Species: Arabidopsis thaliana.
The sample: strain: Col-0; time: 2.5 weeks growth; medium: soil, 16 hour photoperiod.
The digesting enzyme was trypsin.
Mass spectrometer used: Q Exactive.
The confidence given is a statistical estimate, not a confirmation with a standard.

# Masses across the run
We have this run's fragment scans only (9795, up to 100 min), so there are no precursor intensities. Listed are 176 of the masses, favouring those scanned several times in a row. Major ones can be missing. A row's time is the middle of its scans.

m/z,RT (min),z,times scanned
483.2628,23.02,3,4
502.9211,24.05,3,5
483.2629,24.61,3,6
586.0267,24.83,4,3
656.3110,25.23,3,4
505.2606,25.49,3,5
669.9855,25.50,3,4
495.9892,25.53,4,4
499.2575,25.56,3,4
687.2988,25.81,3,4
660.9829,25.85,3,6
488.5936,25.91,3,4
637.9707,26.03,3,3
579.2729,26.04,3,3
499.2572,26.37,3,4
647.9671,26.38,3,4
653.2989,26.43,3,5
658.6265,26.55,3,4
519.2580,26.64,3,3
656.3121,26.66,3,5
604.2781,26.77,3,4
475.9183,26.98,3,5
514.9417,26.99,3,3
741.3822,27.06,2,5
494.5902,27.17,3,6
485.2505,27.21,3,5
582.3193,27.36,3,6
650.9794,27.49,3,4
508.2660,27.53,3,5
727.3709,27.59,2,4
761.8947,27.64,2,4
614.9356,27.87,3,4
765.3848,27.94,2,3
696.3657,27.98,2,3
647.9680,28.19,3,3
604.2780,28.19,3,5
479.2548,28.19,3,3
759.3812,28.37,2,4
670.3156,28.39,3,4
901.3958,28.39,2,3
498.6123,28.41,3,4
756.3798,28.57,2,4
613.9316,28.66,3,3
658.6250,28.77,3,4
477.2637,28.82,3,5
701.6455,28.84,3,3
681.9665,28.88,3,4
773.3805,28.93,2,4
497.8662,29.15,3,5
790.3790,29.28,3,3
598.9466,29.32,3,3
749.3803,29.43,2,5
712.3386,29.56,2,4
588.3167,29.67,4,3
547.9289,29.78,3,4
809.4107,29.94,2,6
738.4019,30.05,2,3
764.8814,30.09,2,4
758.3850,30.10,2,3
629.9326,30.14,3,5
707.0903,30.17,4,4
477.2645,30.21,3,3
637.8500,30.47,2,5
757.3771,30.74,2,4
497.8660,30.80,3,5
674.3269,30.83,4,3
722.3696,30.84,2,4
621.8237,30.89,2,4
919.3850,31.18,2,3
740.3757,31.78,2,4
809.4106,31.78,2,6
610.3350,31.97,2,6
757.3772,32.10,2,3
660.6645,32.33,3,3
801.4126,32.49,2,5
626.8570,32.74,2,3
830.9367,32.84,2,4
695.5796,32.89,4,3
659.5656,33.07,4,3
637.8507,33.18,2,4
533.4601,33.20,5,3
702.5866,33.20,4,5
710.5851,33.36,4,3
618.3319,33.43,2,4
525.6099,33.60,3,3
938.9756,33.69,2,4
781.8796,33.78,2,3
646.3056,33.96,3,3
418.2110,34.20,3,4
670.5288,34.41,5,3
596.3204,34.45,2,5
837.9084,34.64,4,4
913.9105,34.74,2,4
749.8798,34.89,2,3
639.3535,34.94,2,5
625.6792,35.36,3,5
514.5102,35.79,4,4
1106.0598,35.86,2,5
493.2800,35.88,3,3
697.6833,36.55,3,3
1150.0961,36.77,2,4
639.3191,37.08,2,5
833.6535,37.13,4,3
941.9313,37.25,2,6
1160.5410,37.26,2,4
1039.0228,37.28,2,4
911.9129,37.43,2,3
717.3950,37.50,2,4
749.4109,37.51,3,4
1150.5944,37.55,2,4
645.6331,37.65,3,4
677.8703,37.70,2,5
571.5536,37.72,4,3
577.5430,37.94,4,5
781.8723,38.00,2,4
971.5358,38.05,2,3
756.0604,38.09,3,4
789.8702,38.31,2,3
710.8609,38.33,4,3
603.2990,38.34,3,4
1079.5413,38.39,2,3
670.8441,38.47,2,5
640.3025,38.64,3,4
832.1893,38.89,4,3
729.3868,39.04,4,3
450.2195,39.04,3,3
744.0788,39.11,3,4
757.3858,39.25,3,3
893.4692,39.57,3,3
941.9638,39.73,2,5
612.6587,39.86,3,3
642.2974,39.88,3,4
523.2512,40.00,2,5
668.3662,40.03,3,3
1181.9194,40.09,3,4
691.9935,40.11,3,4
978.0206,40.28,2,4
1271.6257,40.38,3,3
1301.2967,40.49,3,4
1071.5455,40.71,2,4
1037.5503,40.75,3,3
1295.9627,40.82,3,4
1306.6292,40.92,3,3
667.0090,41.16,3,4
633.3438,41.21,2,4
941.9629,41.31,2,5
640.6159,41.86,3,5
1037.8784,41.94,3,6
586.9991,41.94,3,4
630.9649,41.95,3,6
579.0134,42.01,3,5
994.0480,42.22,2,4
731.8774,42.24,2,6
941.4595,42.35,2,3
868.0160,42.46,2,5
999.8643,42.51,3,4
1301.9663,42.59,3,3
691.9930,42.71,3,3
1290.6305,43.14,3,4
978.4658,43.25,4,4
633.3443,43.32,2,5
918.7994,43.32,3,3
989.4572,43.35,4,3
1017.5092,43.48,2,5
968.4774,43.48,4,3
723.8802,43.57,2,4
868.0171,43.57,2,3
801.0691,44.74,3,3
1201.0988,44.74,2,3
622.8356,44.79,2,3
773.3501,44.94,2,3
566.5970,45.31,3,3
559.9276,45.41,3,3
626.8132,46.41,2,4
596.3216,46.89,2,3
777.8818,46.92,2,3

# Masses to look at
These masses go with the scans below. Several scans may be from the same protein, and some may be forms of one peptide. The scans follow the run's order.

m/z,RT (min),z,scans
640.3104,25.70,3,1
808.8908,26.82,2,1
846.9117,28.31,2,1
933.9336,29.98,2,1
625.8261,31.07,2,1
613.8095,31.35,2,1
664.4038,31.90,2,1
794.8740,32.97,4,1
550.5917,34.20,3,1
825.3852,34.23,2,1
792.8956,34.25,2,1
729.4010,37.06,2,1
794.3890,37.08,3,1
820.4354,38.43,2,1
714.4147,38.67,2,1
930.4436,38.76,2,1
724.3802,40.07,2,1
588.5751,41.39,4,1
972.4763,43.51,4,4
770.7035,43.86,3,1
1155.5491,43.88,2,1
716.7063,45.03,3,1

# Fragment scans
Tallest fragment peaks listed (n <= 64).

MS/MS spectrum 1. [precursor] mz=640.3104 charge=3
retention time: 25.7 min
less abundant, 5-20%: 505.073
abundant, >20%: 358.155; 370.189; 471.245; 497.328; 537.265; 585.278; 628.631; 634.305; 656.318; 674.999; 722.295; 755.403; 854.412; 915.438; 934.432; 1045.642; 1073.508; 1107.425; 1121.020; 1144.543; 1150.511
Fragment annotation: -
Candidate: none found

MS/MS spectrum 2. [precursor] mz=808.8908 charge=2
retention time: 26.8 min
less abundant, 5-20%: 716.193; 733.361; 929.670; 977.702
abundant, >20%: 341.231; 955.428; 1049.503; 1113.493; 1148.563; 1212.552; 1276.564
Fragment annotation:
y(8)	955.43
y(10)	1113.49
y(11)	1276.56
Candidate: AVAVYGTSAM(diox)QEMVK
P(correct): 20%
Runners-up: AVAVYGTSAMQEM(diox)VK (15%)
The fragments leave the site open.

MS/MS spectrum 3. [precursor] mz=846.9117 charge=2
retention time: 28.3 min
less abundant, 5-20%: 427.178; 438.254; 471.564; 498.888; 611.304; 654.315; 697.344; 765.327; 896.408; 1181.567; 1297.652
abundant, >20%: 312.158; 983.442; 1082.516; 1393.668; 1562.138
Fragment annotation:
int PDV	312.16
b(6)	611.30
y(5)	654.32
y(12)^2	697.34
y(6)-17	765.33
y(7)	896.41
y(8)	983.44
y(9)	1082.52
y(10)	1181.57
y(12)	1393.67
Candidate: LADPDVVSNQSEYQK
P(correct): 90%
Runners-up: none

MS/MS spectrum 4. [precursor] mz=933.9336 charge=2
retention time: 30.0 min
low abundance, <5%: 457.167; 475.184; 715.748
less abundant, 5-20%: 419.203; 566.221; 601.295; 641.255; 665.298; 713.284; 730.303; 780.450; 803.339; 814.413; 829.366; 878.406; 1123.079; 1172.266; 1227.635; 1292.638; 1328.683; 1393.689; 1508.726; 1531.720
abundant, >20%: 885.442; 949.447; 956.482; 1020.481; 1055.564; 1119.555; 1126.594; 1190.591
Fragment annotation:
b(5)-18	457.17
b(5)	475.18
y(4)	566.22
y(5)-64	601.30
y(5)	665.30
b(8)-18	730.30
y(7)-64	814.41
b(9)-18	829.37
y(7)	878.41
y(8)	949.45
y(9)-64	956.48
y(9)	1020.48
y(10)	1119.56
y(11)-64	1126.59
y(11)	1190.59
y(12)-64	1227.64
y(13)-64	1328.68
Candidate: GTNSDTTAVAANVVM(ox)DER
P(correct): 90%
Runners-up: none

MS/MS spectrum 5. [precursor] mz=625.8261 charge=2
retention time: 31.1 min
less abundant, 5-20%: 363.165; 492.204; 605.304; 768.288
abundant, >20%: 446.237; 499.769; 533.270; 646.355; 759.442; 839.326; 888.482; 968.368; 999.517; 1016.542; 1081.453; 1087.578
Fragment annotation:
b(3)	363.17
y(4)	446.24
y(9)-18^2	499.77
y(5)	533.27
y(6)	646.36
y(7)	759.44
y(8)	888.48
y(9)-17	999.52
y(9)	1016.54
y(10)	1087.58
Candidate: YAQELISGVDR
P(correct): 99%
Runners-up: none

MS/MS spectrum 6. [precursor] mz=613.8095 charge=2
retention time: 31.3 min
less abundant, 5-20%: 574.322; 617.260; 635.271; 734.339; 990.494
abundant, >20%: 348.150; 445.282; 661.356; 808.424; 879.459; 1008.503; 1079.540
Fragment annotation:
y(4)	445.28
y(5)	574.32
y(6)	661.36
y(7)	808.42
y(8)	879.46
y(9)-18	990.49
y(9)	1008.50
y(10)	1079.54
Candidate: FAEAFSEAVQK
P(correct): 99%
Runners-up: none

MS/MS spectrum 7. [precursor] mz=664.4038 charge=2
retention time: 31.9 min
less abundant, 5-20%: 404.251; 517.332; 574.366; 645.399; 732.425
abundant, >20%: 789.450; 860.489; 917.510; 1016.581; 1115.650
Fragment annotation:
y(4)	404.25
y(5)	517.33
y(6)	574.37
y(7)	645.40
y(8)	732.43
y(9)	789.45
y(10)	860.49
y(11)	917.51
y(12)	1016.58
y(13)	1115.65
Candidate: IVVVGAGSAGLGVTK
P(correct): 99%
Runners-up: none

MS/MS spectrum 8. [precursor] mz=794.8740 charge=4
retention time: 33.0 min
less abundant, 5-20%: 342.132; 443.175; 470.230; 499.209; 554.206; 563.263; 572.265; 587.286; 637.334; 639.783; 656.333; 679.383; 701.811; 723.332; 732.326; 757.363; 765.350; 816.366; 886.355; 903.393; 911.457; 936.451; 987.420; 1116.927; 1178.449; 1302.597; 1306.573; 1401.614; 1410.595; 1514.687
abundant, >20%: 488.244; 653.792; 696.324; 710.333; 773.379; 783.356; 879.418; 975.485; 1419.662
Fragment annotation:
int PED	342.13
b(4)	470.23
y(9)^2	488.24
b(8)-17^2	499.21
b(9)^2	572.27
b(10)^2	653.79
b(11)-17^2	701.81
b(11)^2	710.33
y(14)^2	773.38
b(13)^2	816.37
y(16)^2	879.42
b(7)	886.36
y(9)	975.49
y(12)-17	1302.60
b(10)	1306.57
b(11)-18	1401.61
b(24)^2	1410.60
b(11)	1419.66
Candidate: KPEDWDDKEYIPDPEDTKPAGYDDIPK
P(correct): 90%
Runners-up: none

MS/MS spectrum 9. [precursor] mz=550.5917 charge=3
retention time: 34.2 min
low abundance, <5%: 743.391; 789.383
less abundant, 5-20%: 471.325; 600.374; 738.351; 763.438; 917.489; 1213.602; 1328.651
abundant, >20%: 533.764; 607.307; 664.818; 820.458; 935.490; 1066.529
Fragment annotation:
y(4)	471.33
y(9)^2	533.76
y(5)	600.37
y(10)^2	607.31
y(11)^2	664.82
y(12)^2	738.35
y(6)	763.44
y(7)	820.46
y(8)-18	917.49
y(8)	935.49
y(9)	1066.53
y(10)	1213.60
Candidate: SSFDFMDGYEKPVK
P(correct): 99%
Runners-up: none

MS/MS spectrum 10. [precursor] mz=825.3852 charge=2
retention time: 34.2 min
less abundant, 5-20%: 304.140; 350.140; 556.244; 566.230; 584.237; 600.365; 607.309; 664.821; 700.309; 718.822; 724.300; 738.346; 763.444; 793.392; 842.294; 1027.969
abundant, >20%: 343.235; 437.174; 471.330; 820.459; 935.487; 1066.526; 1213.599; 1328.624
Same neutral mass as scan 9, at another charge and at about the same time. Shared peaks include scan 9's y(6), y(7), y(8), y(9), y(10), y(10)^2, y(11)^2 and y(12)^2.
Fragment annotation:
y(3)	343.24
b(4)	437.17
y(4)	471.33
a(5)	556.24
b(5)-18	566.23
b(5)	584.24
y(5)	600.37
y(10)^2	607.31
y(11)^2	664.82
y(12)^2	738.35
y(6)	763.44
y(7)	820.46
y(8)	935.49
y(9)	1066.53
y(10)	1213.60
y(11)	1328.62
Candidate: SSFDFMDGYEKPVK
P(correct): 99%
Runners-up: none

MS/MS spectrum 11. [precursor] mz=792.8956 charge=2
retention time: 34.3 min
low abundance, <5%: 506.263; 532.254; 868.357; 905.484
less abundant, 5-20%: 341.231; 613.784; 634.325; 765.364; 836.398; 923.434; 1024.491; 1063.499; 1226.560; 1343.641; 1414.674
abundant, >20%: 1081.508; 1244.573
Fragment annotation:
y(4)	506.26
y(10)-18^2	532.25
y(11)-18^2	613.78
y(5)	634.33
y(6)	765.36
y(7)	836.40
y(8)	923.43
y(9)	1024.49
y(10)-18	1063.50
y(10)	1081.51
y(11)-18	1226.56
y(11)	1244.57
y(12)	1343.64
y(13)	1414.67
Candidate: AVAVYGTSAMQEMVK
P(correct): 99%
Runners-up: none

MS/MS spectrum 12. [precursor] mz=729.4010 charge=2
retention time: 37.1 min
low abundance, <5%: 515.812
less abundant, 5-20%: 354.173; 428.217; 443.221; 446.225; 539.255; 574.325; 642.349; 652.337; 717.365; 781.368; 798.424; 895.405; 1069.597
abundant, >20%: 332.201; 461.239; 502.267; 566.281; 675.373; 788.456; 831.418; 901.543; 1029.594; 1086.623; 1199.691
Fragment annotation:
int ELGQ	428.22
y(4)	461.24
b(5)-18	539.26
y(5)	574.33
b(6)-18	652.34
y(6)	675.37
y(7)	788.46
y(8)	901.54
y(9)	1029.59
y(10)-17	1069.60
y(10)	1086.62
Candidate: EELGQLITLEQGK
P(correct): 99%
Runners-up: none

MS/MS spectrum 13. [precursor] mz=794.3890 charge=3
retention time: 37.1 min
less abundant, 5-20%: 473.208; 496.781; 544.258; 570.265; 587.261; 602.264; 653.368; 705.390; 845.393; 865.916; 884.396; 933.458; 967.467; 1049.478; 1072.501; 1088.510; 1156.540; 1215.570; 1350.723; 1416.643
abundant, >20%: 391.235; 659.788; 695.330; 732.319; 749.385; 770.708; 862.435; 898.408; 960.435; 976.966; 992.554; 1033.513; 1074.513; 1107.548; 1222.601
Fragment annotation:
y(3)	391.24
int PM(ox)ID	473.21
y(8)^2	496.78
y(5)	653.37
int PEFKDD	732.32
y(12)^2	749.39
y(19)^3	770.71
y(14)^2	862.44
b(8)	884.40
y(16)^2	976.97
y(8)	992.55
y(17)^2	1033.51
y(10)	1222.60
Candidate: APM(ox)IDNPEFKDDPELYVFPK
P(correct): 90%
Runners-up: none

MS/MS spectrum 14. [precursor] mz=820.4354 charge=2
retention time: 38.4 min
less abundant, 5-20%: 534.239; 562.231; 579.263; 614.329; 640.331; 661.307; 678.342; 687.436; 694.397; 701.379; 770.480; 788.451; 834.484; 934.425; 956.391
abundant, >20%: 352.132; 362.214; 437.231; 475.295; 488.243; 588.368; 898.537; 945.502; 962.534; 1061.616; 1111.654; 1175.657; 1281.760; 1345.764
Fragment annotation:
b(3)	352.13
y(5)	475.30
b(5)-17	562.23
b(5)	579.26
y(6)	588.37
b(6)-17	661.31
b(6)	678.34
y(7)	687.44
y(8)-64	770.48
y(8)	834.48
y(9)-64	898.54
y(9)-17	945.50
y(9)	962.53
y(10)	1061.62
y(11)-64	1111.65
y(11)	1175.66
y(13)-64	1281.76
y(13)	1345.76
Candidate: FM(ox)GLNVQM(ox)VILGTGK
P(correct): 99%
Runners-up: none

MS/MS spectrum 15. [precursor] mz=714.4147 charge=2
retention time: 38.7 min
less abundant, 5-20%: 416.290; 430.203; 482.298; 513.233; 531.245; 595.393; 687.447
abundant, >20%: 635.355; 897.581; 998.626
Fragment annotation:
y(4)	416.29
b(4)	430.20
int PLSAL	482.30
b(5)-18	513.23
b(5)	531.25
y(7)	687.45
y(9)	897.58
y(10)	998.63
Candidate: TAEQTPLSALLVGK
P(correct): 90%
Runners-up: none

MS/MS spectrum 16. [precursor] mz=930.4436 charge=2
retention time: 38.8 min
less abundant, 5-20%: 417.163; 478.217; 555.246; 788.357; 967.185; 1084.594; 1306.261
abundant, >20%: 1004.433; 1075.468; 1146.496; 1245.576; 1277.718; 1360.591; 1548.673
Fragment annotation:
y(4)	478.22
y(6)	788.36
y(8)	1004.43
y(9)	1075.47
y(10)	1146.50
y(11)	1245.58
y(12)	1360.59
y(14)	1548.67
Candidate: VVIGMDVAASEFYSEDK
P(correct): 99%
Runners-up: none

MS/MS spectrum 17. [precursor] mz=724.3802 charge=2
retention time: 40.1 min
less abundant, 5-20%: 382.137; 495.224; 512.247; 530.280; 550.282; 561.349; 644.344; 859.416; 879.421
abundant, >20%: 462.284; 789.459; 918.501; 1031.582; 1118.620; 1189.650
Fragment annotation:
y(4)	462.28
b(6)-18	512.25
y(5)	561.35
y(7)	789.46
y(8)	918.50
y(9)	1031.58
y(10)	1118.62
y(11)	1189.65
Candidate: SGNASLEEVVMALK
P(correct): 90%
Runners-up: none

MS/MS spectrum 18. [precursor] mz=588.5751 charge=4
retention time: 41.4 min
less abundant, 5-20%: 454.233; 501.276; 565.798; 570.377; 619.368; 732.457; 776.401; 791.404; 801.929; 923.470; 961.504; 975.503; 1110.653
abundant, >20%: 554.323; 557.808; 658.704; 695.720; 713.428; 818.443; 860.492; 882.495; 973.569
Fragment annotation:
int PNEL	454.23
y(17)^3	658.70
y(6)	713.43
y(14)^2	818.44
y(7)	860.49
y(15)^2	882.50
y(8)	973.57
y(9)	1110.65
Candidate: TFEPIKPEDLAHLFPNELIK
P(correct): 90%
Runners-up: none

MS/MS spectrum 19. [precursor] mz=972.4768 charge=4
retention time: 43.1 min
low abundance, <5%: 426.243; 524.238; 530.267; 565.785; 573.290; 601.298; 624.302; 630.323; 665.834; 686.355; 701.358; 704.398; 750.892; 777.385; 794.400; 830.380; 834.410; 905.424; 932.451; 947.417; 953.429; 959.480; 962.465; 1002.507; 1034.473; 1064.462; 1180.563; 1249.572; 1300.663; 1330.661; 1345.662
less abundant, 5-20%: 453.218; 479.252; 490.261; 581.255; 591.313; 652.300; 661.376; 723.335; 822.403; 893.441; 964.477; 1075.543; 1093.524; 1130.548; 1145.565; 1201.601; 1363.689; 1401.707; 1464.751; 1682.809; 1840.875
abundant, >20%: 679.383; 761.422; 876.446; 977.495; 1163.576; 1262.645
Fragment annotation: -
Candidate: not identified

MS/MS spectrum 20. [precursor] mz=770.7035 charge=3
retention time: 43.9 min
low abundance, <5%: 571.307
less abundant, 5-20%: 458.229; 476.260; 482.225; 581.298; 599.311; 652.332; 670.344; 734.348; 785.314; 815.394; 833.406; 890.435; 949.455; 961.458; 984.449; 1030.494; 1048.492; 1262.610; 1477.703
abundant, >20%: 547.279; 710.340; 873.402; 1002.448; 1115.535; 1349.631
Fragment annotation:
y(4)-18	458.23
b(5)-18	482.23
y(5)	547.28
b(6)-18	581.30
b(6)	599.31
b(7)-18	652.33
b(7)	670.34
y(6)	710.34
b(8)-18	815.39
b(8)	833.41
y(7)	873.40
b(9)	890.44
b(10)	961.46
y(8)-18	984.45
y(8)	1002.45
b(11)-18	1030.49
b(11)	1048.49
y(9)	1115.54
y(10)	1262.61
y(11)	1349.63
y(13)	1477.70
Candidate: EAIGEVAYGASFIEYYAEEAK
P(correct): 99%
Runners-up: none

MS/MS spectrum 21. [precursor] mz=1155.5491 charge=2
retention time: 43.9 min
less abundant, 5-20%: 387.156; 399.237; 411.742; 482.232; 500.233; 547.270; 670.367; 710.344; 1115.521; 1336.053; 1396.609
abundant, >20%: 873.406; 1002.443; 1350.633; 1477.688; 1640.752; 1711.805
Same neutral mass as scan 20, at another charge and at about the same time. The peaks in common include scan 20's y(5), y(6), y(7), y(8), y(9) and y(13).
Fragment annotation:
b(5)-18	482.23
b(5)	500.23
y(5)	547.27
y(6)	710.34
y(7)	873.41
y(8)	1002.44
y(9)	1115.52
y(13)	1477.69
y(14)	1640.75
y(15)	1711.81
Candidate: EAIGEVAYGASFIEYYAEEAK
P(correct): 90%
Runners-up: none

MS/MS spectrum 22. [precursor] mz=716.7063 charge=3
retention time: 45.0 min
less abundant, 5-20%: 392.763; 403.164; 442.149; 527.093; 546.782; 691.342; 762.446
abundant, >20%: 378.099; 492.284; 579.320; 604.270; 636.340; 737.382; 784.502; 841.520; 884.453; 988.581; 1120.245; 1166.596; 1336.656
Fragment annotation:
b(3)	378.10
b(5)	604.27
y(7)	784.50
y(8)	841.52
y(9)	988.58
Candidate: DDM(ox)LIAQDEIFGPVQSILK
P(correct): 90%
Runners-up: none

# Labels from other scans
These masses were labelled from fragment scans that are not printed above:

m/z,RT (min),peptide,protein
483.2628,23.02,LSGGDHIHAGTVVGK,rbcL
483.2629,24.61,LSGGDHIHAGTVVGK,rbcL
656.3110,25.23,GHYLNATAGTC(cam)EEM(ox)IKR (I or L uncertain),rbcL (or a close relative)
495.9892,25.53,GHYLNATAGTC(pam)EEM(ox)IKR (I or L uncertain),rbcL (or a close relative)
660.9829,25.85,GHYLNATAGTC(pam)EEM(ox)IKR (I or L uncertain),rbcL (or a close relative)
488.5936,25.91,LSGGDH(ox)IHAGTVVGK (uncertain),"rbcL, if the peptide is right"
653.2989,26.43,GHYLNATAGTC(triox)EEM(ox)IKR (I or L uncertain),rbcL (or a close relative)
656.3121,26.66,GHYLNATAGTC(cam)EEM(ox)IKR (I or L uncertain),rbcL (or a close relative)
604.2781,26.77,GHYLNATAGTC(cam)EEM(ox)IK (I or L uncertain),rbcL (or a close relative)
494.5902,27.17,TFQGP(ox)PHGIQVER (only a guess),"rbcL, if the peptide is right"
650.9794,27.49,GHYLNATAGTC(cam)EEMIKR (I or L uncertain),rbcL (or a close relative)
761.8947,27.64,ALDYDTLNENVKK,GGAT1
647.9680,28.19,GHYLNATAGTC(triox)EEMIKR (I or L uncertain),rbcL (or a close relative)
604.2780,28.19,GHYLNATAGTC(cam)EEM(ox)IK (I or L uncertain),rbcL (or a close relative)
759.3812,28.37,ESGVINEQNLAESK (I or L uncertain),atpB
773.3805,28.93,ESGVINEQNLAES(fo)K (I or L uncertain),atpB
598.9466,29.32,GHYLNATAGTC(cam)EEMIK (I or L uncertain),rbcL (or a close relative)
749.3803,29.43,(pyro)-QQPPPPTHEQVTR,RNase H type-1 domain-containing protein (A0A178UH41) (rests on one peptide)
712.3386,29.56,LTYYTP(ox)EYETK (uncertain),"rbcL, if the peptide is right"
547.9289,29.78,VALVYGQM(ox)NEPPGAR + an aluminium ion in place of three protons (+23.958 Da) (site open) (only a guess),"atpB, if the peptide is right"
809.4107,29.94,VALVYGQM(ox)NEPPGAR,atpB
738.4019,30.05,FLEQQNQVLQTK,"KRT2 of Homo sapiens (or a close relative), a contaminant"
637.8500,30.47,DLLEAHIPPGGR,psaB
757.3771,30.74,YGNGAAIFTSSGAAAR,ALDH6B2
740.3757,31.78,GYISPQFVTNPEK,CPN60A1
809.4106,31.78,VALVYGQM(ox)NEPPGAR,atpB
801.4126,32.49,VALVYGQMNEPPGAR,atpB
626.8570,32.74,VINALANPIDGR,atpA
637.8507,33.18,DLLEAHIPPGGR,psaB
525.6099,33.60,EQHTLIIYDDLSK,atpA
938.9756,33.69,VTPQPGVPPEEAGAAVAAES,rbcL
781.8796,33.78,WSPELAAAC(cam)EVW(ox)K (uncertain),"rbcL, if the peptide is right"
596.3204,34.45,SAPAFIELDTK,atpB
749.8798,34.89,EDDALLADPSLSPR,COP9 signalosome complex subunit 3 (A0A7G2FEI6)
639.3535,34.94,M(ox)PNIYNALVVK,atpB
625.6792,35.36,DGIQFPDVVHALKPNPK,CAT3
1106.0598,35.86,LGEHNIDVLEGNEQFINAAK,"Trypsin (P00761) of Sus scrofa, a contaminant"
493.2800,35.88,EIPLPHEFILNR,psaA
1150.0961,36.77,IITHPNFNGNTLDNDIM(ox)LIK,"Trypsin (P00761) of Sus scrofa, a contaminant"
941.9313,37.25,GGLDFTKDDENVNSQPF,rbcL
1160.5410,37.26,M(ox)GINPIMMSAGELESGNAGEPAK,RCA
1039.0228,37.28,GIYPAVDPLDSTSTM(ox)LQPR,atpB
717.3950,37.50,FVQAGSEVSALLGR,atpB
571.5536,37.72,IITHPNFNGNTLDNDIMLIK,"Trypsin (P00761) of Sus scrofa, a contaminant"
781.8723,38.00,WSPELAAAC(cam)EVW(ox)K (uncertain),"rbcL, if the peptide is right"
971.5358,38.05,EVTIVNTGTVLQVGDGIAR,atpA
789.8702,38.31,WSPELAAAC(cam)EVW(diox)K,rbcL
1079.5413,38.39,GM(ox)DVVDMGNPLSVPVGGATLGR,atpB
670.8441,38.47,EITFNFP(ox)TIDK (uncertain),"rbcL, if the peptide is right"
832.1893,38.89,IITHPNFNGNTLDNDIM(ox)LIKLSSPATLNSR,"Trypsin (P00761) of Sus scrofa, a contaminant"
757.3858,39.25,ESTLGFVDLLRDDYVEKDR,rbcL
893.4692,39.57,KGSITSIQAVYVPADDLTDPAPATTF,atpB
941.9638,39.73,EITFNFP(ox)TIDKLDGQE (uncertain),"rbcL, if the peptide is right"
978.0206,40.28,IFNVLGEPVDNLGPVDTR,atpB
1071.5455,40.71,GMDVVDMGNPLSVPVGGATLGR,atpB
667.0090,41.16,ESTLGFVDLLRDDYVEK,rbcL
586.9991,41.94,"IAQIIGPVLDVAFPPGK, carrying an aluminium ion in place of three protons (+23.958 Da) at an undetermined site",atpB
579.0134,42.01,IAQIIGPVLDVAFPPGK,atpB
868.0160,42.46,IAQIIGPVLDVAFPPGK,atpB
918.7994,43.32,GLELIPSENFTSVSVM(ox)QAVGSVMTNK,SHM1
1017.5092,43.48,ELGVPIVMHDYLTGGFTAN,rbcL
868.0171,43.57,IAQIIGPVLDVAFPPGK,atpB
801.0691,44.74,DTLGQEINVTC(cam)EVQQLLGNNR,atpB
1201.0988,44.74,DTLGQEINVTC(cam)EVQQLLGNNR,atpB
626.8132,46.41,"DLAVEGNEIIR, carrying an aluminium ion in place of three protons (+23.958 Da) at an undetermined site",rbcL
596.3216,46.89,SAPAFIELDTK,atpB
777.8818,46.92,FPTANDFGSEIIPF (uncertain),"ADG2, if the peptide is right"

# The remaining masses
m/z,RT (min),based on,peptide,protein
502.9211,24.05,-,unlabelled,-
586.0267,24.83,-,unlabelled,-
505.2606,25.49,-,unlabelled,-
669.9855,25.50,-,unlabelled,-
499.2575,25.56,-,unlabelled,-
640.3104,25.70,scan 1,unlabelled,-
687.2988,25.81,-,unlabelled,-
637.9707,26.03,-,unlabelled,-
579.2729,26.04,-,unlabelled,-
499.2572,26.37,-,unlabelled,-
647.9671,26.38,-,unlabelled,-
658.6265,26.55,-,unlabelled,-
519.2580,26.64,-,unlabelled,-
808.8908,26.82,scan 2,AVAVYGTSAM(diox)QEMVK (only a guess),"GBSS1, if the peptide is right"
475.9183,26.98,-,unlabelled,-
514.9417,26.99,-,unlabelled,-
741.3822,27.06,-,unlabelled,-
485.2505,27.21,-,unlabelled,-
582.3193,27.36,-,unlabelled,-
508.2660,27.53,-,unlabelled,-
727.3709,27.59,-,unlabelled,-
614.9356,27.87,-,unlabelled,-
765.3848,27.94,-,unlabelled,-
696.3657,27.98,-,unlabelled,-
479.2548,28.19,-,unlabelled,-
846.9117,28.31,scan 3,LADPDVVSNQSEYQK,APG3
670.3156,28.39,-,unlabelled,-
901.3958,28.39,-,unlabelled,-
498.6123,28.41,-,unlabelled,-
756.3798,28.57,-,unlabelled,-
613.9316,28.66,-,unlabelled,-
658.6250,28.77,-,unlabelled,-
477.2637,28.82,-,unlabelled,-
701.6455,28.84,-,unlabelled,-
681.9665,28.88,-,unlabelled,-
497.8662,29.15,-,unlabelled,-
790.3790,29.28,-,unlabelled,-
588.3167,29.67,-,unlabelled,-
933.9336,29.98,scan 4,GTNSDTTAVAANVVM(ox)DER,At5g05200
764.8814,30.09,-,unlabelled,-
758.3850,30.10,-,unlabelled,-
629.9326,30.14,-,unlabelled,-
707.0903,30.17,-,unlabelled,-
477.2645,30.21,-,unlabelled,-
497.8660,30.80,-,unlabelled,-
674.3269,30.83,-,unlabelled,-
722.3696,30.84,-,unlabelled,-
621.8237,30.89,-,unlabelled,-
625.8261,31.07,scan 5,YAQELISGVDR,GBSS1
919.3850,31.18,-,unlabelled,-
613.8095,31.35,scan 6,FAEAFSEAVQK,ALDH5F1
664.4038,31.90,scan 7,IVVVGAGSAGLGVTK,NAD-ME2
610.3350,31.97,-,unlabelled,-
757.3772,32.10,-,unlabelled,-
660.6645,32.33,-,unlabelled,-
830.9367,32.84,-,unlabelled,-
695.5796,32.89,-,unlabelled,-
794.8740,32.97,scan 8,KPEDWDDKEYIPDPEDTKPAGYDDIPK,CRT1
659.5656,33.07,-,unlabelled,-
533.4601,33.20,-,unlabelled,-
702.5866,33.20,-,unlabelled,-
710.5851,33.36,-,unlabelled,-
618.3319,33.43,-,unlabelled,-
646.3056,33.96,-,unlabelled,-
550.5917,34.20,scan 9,SSFDFMDGYEKPVK,GBSS1
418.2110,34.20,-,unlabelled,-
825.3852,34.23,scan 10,SSFDFMDGYEKPVK,GBSS1
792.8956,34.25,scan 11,AVAVYGTSAMQEMVK,GBSS1
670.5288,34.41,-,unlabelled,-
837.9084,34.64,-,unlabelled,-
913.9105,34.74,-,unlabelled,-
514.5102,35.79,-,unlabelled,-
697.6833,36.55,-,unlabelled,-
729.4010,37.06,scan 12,EELGQLITLEQGK,ALDH5F1
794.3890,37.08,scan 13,APM(ox)IDNPEFKDDPELYVFPK,CRT1
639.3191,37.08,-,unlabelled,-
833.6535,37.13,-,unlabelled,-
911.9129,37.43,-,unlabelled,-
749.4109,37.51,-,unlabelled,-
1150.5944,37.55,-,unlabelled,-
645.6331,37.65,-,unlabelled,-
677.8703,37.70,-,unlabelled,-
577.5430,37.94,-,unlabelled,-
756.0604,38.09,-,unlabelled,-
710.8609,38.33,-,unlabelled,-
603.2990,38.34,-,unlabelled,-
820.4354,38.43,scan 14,FM(ox)GLNVQM(ox)VILGTGK,GBSS1
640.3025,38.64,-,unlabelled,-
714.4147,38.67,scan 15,TAEQTPLSALLVGK,ALDH2B7
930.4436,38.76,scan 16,VVIGMDVAASEFYSEDK,ENO2
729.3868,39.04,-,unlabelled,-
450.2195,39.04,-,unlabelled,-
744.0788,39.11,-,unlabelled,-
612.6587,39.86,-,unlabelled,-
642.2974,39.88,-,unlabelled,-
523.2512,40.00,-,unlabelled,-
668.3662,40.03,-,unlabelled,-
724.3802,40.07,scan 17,SGNASLEEVVMALK,MAM1 (or a close relative)
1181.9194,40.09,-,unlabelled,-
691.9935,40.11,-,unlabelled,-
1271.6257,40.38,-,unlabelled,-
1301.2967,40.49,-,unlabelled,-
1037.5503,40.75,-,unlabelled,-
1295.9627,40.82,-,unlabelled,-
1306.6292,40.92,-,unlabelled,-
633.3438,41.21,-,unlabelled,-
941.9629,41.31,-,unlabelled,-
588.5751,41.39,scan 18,TFEPIKPEDLAHLFPNELIK,tryptophan synthase (A0A178UFQ0)
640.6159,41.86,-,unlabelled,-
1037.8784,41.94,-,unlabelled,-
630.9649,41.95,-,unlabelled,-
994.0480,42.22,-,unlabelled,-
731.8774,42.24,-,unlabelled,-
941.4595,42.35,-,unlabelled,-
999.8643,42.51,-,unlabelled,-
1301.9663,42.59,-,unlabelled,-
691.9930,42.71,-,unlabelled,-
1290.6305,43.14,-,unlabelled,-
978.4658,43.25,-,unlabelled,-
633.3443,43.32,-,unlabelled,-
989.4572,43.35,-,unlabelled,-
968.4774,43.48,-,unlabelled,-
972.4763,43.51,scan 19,unlabelled,-
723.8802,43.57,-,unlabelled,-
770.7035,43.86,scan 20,EAIGEVAYGASFIEYYAEEAK,ALDH5F1
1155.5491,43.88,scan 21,EAIGEVAYGASFIEYYAEEAK,ALDH5F1
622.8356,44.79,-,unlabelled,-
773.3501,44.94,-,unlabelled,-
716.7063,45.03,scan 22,DDM(ox)LIAQDEIFGPVQSILK,ALDH2B4
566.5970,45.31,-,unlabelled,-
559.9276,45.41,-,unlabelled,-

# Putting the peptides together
- Scans 5, 9, 10, 11 and 14: 4 peptides of Granule-bound starch synthase 1, chloroplastic/amyloplastic (GBSS1, Q9MAQ0). These scans cover residues 289-302, 326-336, 426-440 and 548-562 of its 610 residues. Scan 2 may belong here too.
- Scans 6, 12, 20 and 21: 3 peptides of Succinate-semialdehyde dehydrogenase, mitochondrial (ALDH5F1, Q9SAK4). These scans cover residues 130-142, 146-166 and 347-357 of its 528 residues.
- Scans 8 and 13: 2 peptides of Calreticulin-1 (CRT1, O04151). These scans cover residues 218-244 and 295-314 of its 425 residues.